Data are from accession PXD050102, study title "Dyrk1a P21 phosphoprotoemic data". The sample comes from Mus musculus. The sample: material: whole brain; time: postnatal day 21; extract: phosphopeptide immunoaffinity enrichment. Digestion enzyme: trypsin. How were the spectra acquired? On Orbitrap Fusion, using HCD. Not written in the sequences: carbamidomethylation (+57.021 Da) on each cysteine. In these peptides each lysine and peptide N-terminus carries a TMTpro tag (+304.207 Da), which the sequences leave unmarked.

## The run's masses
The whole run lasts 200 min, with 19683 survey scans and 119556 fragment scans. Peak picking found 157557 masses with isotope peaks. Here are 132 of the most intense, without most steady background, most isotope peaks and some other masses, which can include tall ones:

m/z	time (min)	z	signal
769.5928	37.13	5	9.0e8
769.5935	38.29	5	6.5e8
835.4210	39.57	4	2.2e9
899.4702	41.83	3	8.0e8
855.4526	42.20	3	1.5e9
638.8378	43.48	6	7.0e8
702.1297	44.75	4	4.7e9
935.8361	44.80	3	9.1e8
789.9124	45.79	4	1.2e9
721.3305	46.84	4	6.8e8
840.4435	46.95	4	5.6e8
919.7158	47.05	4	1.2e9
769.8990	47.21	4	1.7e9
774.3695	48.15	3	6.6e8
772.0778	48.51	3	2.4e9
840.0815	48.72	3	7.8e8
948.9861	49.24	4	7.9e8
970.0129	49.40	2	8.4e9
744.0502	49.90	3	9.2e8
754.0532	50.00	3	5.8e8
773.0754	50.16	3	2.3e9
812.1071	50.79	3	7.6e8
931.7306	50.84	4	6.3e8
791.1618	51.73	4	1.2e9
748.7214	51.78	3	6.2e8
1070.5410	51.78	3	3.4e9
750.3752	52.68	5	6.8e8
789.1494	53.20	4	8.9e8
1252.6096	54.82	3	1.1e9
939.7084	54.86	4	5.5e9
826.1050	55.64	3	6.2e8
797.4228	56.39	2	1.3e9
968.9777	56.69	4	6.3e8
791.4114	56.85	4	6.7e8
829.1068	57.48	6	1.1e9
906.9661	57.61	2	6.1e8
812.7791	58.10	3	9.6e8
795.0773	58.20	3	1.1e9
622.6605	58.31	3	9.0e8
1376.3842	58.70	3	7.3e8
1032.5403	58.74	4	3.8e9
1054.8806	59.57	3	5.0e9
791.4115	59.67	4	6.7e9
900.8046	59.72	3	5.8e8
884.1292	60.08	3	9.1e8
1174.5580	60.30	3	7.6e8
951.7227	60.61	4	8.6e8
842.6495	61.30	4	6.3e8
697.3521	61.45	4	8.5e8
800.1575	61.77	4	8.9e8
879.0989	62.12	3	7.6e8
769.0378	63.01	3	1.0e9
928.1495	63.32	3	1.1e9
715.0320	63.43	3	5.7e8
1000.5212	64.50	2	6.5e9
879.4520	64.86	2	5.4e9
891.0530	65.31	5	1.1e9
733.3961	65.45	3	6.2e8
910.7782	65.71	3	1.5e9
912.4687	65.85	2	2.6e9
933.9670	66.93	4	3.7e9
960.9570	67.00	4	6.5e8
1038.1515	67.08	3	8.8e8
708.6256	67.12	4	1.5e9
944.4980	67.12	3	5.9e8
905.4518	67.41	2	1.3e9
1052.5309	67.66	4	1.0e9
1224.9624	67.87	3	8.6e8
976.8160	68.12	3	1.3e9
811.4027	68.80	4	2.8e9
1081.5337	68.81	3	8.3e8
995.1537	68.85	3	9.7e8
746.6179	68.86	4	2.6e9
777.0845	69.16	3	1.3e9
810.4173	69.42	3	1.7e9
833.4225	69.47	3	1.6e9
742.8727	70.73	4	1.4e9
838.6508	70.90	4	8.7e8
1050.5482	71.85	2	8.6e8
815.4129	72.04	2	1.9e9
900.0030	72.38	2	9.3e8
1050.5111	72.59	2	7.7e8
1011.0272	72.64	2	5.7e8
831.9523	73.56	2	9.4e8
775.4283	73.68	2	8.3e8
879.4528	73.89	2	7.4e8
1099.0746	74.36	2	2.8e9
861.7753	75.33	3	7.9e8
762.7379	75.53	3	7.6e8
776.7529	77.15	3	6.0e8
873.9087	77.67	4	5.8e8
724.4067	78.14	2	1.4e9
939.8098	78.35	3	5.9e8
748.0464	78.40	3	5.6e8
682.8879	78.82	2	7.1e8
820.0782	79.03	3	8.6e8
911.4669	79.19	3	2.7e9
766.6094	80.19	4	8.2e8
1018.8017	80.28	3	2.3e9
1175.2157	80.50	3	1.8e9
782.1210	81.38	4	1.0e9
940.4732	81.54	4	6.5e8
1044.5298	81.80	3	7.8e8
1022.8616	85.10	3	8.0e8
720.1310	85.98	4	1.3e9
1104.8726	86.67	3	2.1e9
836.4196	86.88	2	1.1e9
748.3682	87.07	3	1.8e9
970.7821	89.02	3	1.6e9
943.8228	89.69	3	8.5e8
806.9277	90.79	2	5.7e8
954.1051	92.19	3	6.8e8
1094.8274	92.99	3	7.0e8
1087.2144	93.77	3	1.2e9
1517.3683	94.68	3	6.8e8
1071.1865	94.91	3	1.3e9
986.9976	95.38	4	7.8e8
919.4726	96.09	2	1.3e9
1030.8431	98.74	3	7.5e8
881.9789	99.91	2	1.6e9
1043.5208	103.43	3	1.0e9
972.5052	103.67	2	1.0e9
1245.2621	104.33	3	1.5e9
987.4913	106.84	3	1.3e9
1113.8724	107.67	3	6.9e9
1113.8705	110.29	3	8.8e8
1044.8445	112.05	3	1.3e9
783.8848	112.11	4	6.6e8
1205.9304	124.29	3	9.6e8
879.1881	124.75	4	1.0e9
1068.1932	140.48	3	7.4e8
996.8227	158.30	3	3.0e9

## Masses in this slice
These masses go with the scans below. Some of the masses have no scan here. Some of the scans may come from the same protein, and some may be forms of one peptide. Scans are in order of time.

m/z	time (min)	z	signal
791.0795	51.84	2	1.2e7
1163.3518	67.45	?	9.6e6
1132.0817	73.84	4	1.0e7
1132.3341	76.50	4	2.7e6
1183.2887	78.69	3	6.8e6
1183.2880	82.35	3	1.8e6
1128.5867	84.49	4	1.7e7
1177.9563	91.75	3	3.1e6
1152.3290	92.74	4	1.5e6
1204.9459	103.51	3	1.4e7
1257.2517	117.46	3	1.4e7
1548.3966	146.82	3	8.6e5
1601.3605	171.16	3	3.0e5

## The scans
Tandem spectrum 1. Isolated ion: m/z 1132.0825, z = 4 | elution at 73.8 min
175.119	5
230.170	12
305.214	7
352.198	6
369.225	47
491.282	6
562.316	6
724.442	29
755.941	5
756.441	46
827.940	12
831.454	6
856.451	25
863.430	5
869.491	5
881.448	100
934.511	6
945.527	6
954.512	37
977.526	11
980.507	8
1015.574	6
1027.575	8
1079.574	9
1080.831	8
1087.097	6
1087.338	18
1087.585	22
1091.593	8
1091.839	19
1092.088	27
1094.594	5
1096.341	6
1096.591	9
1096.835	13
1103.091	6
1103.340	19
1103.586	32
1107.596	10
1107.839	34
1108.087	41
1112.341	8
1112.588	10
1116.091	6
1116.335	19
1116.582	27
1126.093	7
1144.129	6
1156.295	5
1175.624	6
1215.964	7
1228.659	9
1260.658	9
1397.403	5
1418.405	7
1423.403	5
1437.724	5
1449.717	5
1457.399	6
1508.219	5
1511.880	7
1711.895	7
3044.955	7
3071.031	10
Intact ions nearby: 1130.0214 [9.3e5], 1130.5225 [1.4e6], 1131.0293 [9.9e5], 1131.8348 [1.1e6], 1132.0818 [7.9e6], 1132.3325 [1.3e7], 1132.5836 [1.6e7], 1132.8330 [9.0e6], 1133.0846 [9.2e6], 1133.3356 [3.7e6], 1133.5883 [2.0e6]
What each peak is: 175.119 -> y1 +R, 369.225 -> y3 +PP, 827.940 -> y13++, 1711.895 -> y14 +G, 856.451 -> y14++, 954.512 -> y16++ +PV, 491.282 -> b2 +GE, 562.316 -> b3 +A, 980.507 -> b7, 1079.574 -> b8 +V, 1511.880 -> b9 +K, 756.441 -> b9++, 869.491 -> b11++ +PE, 977.526 -> b13++ +ES, 1126.093 -> b16++ +PAE, 1175.624 -> b17++ +V, 352.198 -> y3-NH3, 863.430 -> b6-H2O, 1015.574 -> b8-CH4SO, 1260.658 -> b19-H3PO4++, 1107.596 -> precursor-H3PO4++++, 305.214 -> tag ion, 1107.839 -> precursor-H3PO4++++ iso1, 1108.087 -> precursor-H3PO4++++ iso2
Interpretation: GEAM(+15.99)ATVVKPEESPAEVTS(+79.97)PVGPEKDPGSAAEPPR
Probability correct: 85%
Protein: SR-related and CTD-associated factor 4 (Scaf4, Q7TSH6)

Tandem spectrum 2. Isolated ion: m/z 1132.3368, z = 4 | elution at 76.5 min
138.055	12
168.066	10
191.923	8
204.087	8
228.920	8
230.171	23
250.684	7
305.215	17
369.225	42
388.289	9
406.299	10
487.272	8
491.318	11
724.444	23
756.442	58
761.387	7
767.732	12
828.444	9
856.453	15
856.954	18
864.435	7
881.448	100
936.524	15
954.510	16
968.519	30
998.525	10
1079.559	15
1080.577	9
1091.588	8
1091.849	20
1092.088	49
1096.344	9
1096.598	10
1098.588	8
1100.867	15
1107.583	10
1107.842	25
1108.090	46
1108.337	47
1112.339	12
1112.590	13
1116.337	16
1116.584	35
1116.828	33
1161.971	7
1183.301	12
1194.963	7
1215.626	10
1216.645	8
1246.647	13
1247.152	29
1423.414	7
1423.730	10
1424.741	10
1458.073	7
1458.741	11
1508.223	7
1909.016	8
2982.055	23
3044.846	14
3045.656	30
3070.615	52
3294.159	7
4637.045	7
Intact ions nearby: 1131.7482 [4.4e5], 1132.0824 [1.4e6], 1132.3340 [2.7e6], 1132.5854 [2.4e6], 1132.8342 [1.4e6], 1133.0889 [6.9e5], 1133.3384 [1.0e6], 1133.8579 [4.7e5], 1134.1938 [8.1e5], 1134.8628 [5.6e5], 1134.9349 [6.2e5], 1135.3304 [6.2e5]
What each peak is: 369.225 -> y3 +PPR, 856.453 -> y14++, 954.510 -> y16++ +PV, 1246.647 -> y22++, 1909.016 -> y31++, 881.448 -> b6, 1079.559 -> b8 +VV, 756.442 -> b9++ +K, 1215.626 -> b17++, 864.435 -> y9-NH3, 1458.741 -> y26-H3PO4++, 968.519 -> b13-H3PO4++, 1107.583 -> precursor-H3PO4++++, 305.215 -> tag ion, 856.954 -> y14++ iso1, 1107.842 -> precursor-H3PO4++++ iso1, 1108.090 -> precursor-H3PO4++++ iso2, 1108.337 -> precursor-H3PO4++++ iso3, 1247.152 -> y22++ iso1
Interpretation: GEAM(+15.99)ATVVKPEES(+79.97)PAEVTSPVGPEKDPGSAAEPPR isolated at M+1
Probability correct: 90%
Protein: SR-related and CTD-associated factor 4 (Scaf4, Q7TSH6)

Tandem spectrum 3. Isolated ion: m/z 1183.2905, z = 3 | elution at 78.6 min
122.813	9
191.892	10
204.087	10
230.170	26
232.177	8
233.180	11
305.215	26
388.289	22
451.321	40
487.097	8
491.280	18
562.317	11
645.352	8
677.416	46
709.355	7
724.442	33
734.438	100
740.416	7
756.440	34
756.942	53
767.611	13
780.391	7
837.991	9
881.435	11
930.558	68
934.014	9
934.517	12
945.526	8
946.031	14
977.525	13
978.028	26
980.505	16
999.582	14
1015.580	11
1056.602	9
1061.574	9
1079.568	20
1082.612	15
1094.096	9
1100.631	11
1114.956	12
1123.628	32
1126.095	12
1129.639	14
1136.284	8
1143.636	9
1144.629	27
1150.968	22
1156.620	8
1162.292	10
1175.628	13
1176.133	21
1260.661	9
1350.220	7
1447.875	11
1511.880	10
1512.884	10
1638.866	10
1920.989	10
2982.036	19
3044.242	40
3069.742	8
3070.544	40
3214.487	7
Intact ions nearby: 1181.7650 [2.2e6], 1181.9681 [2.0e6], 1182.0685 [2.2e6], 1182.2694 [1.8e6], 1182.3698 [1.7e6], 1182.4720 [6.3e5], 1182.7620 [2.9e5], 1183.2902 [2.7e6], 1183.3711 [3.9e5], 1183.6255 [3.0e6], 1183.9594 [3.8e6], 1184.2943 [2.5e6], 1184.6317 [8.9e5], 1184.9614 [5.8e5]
Compared with scan 1, the neutral mass is about 977.45 Da lighter. Shared peaks include scan 1's b3, b7, b8, b9, b9++, b13++, b16++ and b17++. Moved by the same mass: scan 1's y14 to 734.438 (y4 here).
What each peak is: 451.321 -> y1 +K, 677.416 -> y3 +PE, 734.438 -> y4 +G, 930.558 -> y6 +PV, 491.280 -> b2 +GE, 562.317 -> b3 +A, 709.355 -> b4 +M(+15.99), 780.391 -> b5 +A, 881.435 -> b6 +T, 980.505 -> b7 +V, 1079.568 -> b8 +V, 1511.880 -> b9 +K, 756.440 -> b9++, 934.014 -> b12++ +PEE, 977.525 -> b13++ +S, 1061.574 -> b15++ +PA, 1126.095 -> b16++ +E, 1175.628 -> b17++ +V, 999.582 -> y7-H3PO4, 1100.631 -> y8-H3PO4, 645.352 -> b4-CH4SO, 1015.580 -> b8-CH4SO, 1447.875 -> b9-CH4SO, 1260.661 -> b19-H3PO4++, 305.215 -> tag ion, 756.942 -> b9++ iso1, 934.517 -> b12++ iso1, 978.028 -> b13++ iso1, 1176.133 -> b17++ iso1, 1512.884 -> b9 iso1
Interpretation: GEAM(+15.99)ATVVKPEESPAEVTS(+79.97)PVGPEK
Probability correct: 98%
Protein: SR-related and CTD-associated factor 4 (Scaf4, Q7TSH6)

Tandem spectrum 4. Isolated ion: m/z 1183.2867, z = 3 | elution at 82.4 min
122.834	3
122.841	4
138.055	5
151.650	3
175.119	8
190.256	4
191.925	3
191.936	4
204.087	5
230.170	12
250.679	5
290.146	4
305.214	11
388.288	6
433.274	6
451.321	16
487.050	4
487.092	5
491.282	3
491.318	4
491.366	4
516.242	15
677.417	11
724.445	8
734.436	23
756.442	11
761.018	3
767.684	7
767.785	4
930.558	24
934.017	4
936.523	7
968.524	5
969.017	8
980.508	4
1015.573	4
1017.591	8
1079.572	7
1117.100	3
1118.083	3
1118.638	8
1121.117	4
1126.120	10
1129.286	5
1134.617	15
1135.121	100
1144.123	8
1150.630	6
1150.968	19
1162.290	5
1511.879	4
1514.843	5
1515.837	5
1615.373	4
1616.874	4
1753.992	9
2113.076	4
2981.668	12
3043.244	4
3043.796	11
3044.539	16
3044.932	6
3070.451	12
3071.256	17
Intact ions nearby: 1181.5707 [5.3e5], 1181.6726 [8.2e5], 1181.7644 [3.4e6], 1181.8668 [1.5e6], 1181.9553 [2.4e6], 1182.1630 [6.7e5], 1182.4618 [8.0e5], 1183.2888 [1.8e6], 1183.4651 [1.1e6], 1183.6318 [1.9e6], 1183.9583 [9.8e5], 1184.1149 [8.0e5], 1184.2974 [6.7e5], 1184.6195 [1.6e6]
The same precursor as scan 3, but 4 min later. A modification may sit on another residue here, which would move the fragments between the two sites. Shared peaks include that scan's b8, b9, b9++, b12++, y1, y3, y4 and y6.
What each peak is: 451.321 -> y1 +K, 677.417 -> y3 +PE, 734.436 -> y4 +G, 930.558 -> y6 +PV, 1017.591 -> y7 +S, 1118.638 -> y8 +T, 1514.843 -> y12, 491.282 -> b2 +GE, 980.508 -> b7, 1079.572 -> b8 +V, 1511.879 -> b9 +K, 756.442 -> b9++, 934.017 -> b12++ +PEE, 1015.573 -> b8-CH4SO, 968.524 -> b13-H3PO4++, 2113.076 -> b14-H2O, 1117.100 -> b16-H3PO4++, 1150.630 -> precursor-H3PO4+++, 305.214 -> tag ion, 969.017 -> b13-H3PO4++ iso1, 1150.968 -> precursor-H3PO4+++ iso1, 1515.837 -> y12 iso1
Interpretation: GEAM(+15.99)ATVVKPEES(+79.97)PAEVTSPVGPEK
Probability correct: 99%
Protein: SR-related and CTD-associated factor 4 (Scaf4, Q7TSH6)

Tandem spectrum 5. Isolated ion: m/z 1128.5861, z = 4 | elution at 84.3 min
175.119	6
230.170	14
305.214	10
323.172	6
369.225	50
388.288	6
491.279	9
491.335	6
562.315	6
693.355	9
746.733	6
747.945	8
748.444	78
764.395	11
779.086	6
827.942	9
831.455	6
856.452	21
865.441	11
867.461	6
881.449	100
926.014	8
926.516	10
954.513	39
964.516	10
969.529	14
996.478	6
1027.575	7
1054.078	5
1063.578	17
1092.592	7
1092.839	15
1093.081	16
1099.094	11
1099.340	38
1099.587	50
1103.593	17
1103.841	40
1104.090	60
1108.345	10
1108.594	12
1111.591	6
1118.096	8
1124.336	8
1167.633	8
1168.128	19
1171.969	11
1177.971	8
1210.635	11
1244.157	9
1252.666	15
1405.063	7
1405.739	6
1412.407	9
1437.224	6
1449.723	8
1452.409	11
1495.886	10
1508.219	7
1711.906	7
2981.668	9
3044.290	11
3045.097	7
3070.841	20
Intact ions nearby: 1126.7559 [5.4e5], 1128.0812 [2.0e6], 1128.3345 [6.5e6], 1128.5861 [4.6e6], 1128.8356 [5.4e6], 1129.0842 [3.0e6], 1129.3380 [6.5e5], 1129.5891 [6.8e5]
What each peak is: 175.119 -> y1 +R, 369.225 -> y3 +PP, 881.449 -> y9, 996.478 -> y10 +D, 827.942 -> y13++ +PEK, 1711.906 -> y14 +G, 856.452 -> y14++, 954.513 -> y16++ +PV, 491.279 -> b2 +GE, 562.315 -> b3 +A, 693.355 -> b4 +M, 764.395 -> b5 +A, 865.441 -> b6 +T, 964.516 -> b7 +V, 1063.578 -> b8 +V, 1495.886 -> b9 +K, 748.444 -> b9++, 926.014 -> b12++ +PEE, 969.529 -> b13++ +S, 1118.096 -> b16++ +PAE, 1167.633 -> b17++ +V, 1252.666 -> b19-H3PO4++, 1103.593 -> precursor-H3PO4++++, 305.214 -> tag ion, 926.516 -> b12++ iso1, 1103.841 -> precursor-H3PO4++++ iso1, 1104.090 -> precursor-H3PO4++++ iso2, 1168.128 -> b17++ iso1
Interpretation: GEAMATVVKPEESPAEVTS(+79.97)PVGPEKDPGSAAEPPR isolated at M+2
Probability correct: 95%
Other contenders: GEAMATVVKPEESPAEVT(+79.97)SPVGPEKDPGSAAEPPR isolated at M+2 (prob. 5%)
Too few site-determining ions to place the modification firmly.
Protein: SR-related and CTD-associated factor 4 (Scaf4, Q7TSH6)

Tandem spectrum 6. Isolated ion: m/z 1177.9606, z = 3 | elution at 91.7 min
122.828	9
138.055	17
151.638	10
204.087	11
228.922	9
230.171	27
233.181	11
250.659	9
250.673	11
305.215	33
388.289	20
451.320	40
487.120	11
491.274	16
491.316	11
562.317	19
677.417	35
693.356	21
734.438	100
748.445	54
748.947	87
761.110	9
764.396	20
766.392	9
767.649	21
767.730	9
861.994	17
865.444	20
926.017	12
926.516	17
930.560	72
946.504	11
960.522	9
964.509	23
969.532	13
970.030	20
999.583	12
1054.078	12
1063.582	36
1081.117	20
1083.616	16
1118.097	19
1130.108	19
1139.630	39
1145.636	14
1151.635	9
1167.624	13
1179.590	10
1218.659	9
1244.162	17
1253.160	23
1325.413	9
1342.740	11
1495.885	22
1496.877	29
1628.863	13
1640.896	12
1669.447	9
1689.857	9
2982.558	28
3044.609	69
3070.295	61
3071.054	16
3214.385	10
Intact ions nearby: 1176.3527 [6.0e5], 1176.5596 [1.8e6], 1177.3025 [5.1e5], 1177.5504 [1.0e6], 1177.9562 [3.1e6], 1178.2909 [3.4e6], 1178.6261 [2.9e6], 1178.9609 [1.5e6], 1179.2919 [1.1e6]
Compared with scan 4, the neutral mass is about 15.98 Da lighter. The peaks in common include that scan's y1, y3, y4 and y6. Moved by the same mass, divided by the ion's charge: that scan's b7 to 964.509, b8 to 1063.582, b9 to 1495.885, b9++ to 748.445, b12++ to 926.017.
What each peak is: 451.320 -> y1 +K, 677.417 -> y3 +PE, 734.438 -> y4 +G, 930.560 -> y6 +PV, 562.317 -> b3 +GEA, 693.356 -> b4 +M, 764.396 -> b5 +A, 865.444 -> b6 +T, 964.509 -> b7 +V, 1063.582 -> b8 +V, 1495.885 -> b9 +K, 748.445 -> b9++, 926.017 -> b12++ +PEE, 969.532 -> b13++ +S, 1118.097 -> b16++ +PAE, 1167.624 -> b17++ +V, 999.583 -> y7-H3PO4, 946.504 -> b7-H2O, 960.522 -> b13-H2O++, 305.215 -> tag ion, 748.947 -> b9++ iso1, 926.516 -> b12++ iso1, 970.030 -> b13++ iso1, 1496.877 -> b9 iso1
Interpretation: GEAMATVVKPEESPAEVTS(+79.97)PVGPEK
Probability correct: 98%
Protein: SR-related and CTD-associated factor 4 (Scaf4, Q7TSH6)

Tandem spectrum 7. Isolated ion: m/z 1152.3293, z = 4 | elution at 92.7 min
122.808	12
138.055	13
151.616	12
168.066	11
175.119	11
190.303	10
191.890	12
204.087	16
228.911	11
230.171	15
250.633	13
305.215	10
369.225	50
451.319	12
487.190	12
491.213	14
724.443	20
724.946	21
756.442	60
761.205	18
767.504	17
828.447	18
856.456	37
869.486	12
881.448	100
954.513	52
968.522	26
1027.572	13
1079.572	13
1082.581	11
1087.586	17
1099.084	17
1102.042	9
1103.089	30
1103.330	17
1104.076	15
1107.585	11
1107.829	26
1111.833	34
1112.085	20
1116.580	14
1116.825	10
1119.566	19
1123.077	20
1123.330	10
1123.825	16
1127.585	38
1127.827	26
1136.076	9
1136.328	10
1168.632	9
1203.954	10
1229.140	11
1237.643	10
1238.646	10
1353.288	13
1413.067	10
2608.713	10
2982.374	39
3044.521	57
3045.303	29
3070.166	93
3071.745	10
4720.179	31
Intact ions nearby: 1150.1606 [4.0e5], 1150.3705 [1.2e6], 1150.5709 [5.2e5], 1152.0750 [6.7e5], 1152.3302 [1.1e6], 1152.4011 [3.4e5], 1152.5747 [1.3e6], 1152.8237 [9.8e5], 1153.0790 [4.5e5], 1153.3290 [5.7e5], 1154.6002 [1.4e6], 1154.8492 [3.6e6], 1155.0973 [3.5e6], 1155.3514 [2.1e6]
What each peak is: 175.119 -> y1 +R, 369.225 -> y3 +PP, 856.456 -> y14++, 954.513 -> y16++ +PV, 1079.572 -> b8, 756.442 -> b9++ +K, 869.486 -> b11++ +PE, 1237.643 -> y22-H3PO4++, 968.522 -> b13-H3PO4++, 1127.585 -> precursor-H3PO4++++, 1136.076 -> precursor-CH4SO++++, 305.215 -> tag ion, 1127.827 -> precursor-H3PO4++++ iso1, 1136.328 -> precursor-CH4SO++++ iso1
Interpretation: GEAM(+15.99)ATVVKPEES(+79.97)PAEVTS(+79.97)PVGPEKDPGSAAEPPR isolated at M+1
Probability correct: 85%
Other contenders: GEAM(+15.99)ATVVKPEES(+79.97)PAEVT(+79.97)SPVGPEKDPGSAAEPPR isolated at M+1 (prob. 5%)
Too few site-determining ions to place the modification firmly.
Protein: SR-related and CTD-associated factor 4 (Scaf4, Q7TSH6)

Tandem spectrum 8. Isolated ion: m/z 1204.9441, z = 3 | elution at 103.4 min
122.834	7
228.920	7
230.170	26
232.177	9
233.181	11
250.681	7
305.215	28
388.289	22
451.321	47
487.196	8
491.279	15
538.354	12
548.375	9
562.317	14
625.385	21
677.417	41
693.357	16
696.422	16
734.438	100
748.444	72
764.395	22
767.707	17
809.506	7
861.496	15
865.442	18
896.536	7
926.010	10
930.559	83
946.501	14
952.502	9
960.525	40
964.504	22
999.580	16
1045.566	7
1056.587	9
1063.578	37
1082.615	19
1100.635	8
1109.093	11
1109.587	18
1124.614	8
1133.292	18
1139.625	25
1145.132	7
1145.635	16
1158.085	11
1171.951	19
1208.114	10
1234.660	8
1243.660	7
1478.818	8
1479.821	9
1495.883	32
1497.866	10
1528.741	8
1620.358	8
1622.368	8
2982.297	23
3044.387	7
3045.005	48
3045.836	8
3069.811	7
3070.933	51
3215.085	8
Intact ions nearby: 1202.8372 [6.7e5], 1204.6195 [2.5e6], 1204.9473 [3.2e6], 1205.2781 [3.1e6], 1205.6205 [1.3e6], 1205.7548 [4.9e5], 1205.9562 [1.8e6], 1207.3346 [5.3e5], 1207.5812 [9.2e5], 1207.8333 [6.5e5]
What each peak is: 451.321 -> y1 +K, 677.417 -> y3 +PE, 734.438 -> y4 +G, 930.559 -> y6 +PV, 491.279 -> b2 +GE, 562.317 -> b3 +A, 693.357 -> b4 +M, 764.395 -> b5 +A, 865.442 -> b6 +T, 964.504 -> b7 +V, 1063.578 -> b8 +V, 1495.883 -> b9 +K, 748.444 -> b9++, 861.496 -> b11++ +PE, 926.010 -> b12++ +E, 1158.085 -> b16++, 999.580 -> y7-H3PO4, 1100.635 -> y8-H3PO4, 946.501 -> b7-H2O, 1045.566 -> b8-H2O, 960.525 -> b13-H3PO4++, 1109.093 -> b16-H3PO4++, 1171.951 -> precursor-H3PO4+++, 305.215 -> tag ion, 1109.587 -> b16-H3PO4++ iso1
Interpretation: GEAMATVVKPEES(+79.97)PAEVTS(+79.97)PVGPEK isolated at M+1
Probability correct: 98%
Protein: SR-related and CTD-associated factor 4 (Scaf4, Q7TSH6)

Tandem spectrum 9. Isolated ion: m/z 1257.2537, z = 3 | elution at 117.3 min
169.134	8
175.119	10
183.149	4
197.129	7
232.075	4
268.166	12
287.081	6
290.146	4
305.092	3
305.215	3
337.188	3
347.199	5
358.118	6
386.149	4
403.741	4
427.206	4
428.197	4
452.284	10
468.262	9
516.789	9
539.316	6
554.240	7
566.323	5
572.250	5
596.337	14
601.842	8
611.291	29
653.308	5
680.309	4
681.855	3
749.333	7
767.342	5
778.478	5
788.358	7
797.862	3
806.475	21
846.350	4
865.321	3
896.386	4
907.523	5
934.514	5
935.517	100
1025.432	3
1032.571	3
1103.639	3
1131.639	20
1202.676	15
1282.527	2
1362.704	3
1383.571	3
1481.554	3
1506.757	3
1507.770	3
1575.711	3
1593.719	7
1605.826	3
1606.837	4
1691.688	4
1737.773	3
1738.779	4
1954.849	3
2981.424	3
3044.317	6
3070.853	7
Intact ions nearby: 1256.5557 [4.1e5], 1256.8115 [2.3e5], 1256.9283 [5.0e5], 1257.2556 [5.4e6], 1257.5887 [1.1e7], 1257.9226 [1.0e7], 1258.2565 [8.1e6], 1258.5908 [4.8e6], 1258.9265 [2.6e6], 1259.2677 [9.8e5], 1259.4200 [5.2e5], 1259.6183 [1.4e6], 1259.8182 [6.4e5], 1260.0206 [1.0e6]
What each peak is: 175.119 -> y1 +R, 290.146 -> y2 +D, 427.206 -> y3 +H, 611.291 -> y5 +PS, 865.321 -> y7 +SS(+79.97), 1481.554 -> y12, 1691.688 -> y14 +PL, 846.350 -> y14++, 452.284 -> b1 +F, 539.316 -> b2 +S, 596.337 -> b3 +G, 806.475 -> b5 +PL, 935.517 -> b6 +E, 1032.571 -> b7 +P, 1131.639 -> b8 +V, 1202.676 -> b9 +A, 1362.704 -> b10 +C, 1506.757 -> b12 +GS, 1605.826 -> b13 +V, 680.309 -> y6-H3PO4, 767.342 -> y7-H3PO4, 896.386 -> y8-H3PO4, 1025.432 -> y9-H3PO4, 1282.527 -> y11-H3PO4, 1383.571 -> y12-H3PO4, 1593.719 -> y14-H3PO4, 1737.773 -> y16-H3PO4, 778.478 -> a5, 907.523 -> a6, 1103.639 -> a8, 169.134 -> int. PV-CO, 197.129 -> int. PV, 232.075 -> int. AC, 268.166 -> int. GPL, 287.081 -> int. CGS-H2O, 305.092 -> int. CGS, 428.197 -> int. PVAC, 572.250 -> int. PVACGS, 305.215 -> tag ion, 1507.770 -> b12 iso1, 1606.837 -> b13 iso1, 1738.779 -> y16-H3PO4 iso1
Interpretation: FSGPLEPVACGSVISEGSPLTEQEESS(+79.97)PSHDR
Probability correct: 95%
Protein: SRSF protein kinase 2 (Srpk2, O54781)

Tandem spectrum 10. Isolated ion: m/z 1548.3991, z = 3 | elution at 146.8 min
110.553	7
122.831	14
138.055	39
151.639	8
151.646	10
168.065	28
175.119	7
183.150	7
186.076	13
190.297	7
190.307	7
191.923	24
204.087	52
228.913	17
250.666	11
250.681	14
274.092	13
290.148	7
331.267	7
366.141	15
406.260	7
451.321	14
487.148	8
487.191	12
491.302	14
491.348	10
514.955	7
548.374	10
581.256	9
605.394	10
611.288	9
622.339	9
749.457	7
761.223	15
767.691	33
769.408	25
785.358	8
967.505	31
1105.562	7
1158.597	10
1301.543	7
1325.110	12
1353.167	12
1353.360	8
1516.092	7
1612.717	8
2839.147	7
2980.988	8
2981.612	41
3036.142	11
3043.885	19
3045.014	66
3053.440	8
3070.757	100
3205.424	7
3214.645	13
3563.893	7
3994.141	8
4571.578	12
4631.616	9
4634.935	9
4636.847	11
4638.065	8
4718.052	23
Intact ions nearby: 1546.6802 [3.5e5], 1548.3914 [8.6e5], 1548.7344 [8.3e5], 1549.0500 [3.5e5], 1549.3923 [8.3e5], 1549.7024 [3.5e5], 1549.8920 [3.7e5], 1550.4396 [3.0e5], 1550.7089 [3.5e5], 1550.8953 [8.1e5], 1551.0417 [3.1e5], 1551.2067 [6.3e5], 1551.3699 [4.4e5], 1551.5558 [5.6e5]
What each peak is: 175.119 -> y1 +R, 290.148 -> y2 +D, 611.288 -> y5 +PSH, 785.358 -> y7 +SS, 1301.543 -> y11, 1612.717 -> y14 +PLT, 406.260 -> b1 +T, 622.339 -> b3 +SE, 769.408 -> b4 +F, 967.505 -> b6 +PT
Interpretation: TSEFPTPLFS(+79.97)GPLEPVACGSVISEGSPLTEQ(+0.98)EESSPSHDR
Probability correct: 45%
Other contenders: TSEFPTPLFSGPLEPVACGSVISEGS(+79.97)PLTEQEESSPSHDR isolated at M+1 (prob. 15%); TSEFPTPLFS(+79.97)GPLEPVACGSVISEGSPLTEQEESSPSHDR isolated at M+1 (prob. 10%); TSEFPTPLFSGPLEPVACGSVISEGSPLT(+79.97)EQEESSPSHDR isolated at M+1 (prob. 5%)
Protein: SRSF protein kinase 2 (Srpk2, O54781), if the peptide is right

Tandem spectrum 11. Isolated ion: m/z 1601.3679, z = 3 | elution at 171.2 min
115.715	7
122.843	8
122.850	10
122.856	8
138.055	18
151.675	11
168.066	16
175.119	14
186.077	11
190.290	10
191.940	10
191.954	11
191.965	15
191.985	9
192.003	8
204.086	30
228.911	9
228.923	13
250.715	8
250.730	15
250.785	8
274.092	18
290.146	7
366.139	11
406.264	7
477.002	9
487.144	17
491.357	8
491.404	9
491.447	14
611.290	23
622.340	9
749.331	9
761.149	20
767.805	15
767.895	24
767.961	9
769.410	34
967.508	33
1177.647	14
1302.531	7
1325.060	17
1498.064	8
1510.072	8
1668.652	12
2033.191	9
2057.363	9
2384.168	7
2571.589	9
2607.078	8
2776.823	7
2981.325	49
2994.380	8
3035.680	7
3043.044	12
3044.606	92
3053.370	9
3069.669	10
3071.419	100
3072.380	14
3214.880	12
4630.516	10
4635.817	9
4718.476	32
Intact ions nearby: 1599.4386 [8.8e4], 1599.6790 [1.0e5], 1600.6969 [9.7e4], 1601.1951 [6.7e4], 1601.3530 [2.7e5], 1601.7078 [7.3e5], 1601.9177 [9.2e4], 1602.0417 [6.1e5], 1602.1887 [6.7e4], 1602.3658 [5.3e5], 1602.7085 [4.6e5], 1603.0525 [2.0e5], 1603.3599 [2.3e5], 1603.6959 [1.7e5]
What each peak is: 175.119 -> y1 +R, 290.146 -> y2 +D, 611.290 -> y5 +PSH, 406.264 -> b1 +T, 622.340 -> b3 +SE, 769.410 -> b4 +F, 967.508 -> b6 +PT, 1177.647 -> b8 +PL
Interpretation: TSEFPTPLFSGPLEPVACGSVIS(+79.97)EGS(+79.97)PLTEQEESS(+79.97)PSHDR
Probability correct: 20%
Other contenders: TSEFPTPLFSGPLEPVACGS(+79.97)VISEGS(+79.97)PLTEQEESS(+79.97)PSHDR (prob. 20%); TSEFPTPLFSGPLEPVACGS(+79.97)VIS(+79.97)EGSPLTEQEESS(+79.97)PSHDR (prob. 5%)
Too few site-determining ions to place the modification firmly.
Protein: SRSF protein kinase 2 (Srpk2, O54781), if the peptide is right

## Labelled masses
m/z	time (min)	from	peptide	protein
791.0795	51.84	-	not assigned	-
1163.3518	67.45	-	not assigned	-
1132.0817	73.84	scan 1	GEAM(+15.99)ATVVKPEESPAEVTS(+79.97)PVGPEKDPGSAAEPPR	Scaf4
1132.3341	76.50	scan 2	GEAM(+15.99)ATVVKPEES(+79.97)PAEVTSPVGPEKDPGSAAEPPR isolated at M+1	Scaf4
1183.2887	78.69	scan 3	GEAM(+15.99)ATVVKPEESPAEVTS(+79.97)PVGPEK	Scaf4
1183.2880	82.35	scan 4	GEAM(+15.99)ATVVKPEES(+79.97)PAEVTSPVGPEK	Scaf4
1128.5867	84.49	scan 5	GEAMATVVKPEESPAEVTS(+79.97)PVGPEKDPGSAAEPPR isolated at M+2 (site uncertain)	Scaf4
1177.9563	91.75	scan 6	GEAMATVVKPEESPAEVTS(+79.97)PVGPEK	Scaf4
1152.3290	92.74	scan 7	GEAM(+15.99)ATVVKPEES(+79.97)PAEVTS(+79.97)PVGPEKDPGSAAEPPR isolated at M+1 (site uncertain)	Scaf4
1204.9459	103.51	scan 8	GEAMATVVKPEES(+79.97)PAEVTS(+79.97)PVGPEK isolated at M+1	Scaf4
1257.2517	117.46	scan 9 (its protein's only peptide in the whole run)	FSGPLEPVACGSVISEGSPLTEQEESS(+79.97)PSHDR	Srpk2 (rests on one peptide)
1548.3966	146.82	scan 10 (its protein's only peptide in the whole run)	TSEFPTPLFS(+79.97)GPLEPVACGSVISEGSPLTEQ(+0.98)EESSPSHDR (only a guess)	Srpk2, if the peptide is right (rests on one peptide)
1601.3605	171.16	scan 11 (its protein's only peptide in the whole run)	TSEFPTPLFSGPLEPVACGSVIS(+79.97)EGS(+79.97)PLTEQEESS(+79.97)PSHDR (only a guess)	Srpk2, if the peptide is right (rests on one peptide)

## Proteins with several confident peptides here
- Scans 1, 2, 3, 4, 5, 6, 7 and 8: 2 peptides of SR-related and CTD-associated factor 4 (Scaf4, Q7TSH6). These scans cover residues 1149-1183 of its 1183 residues.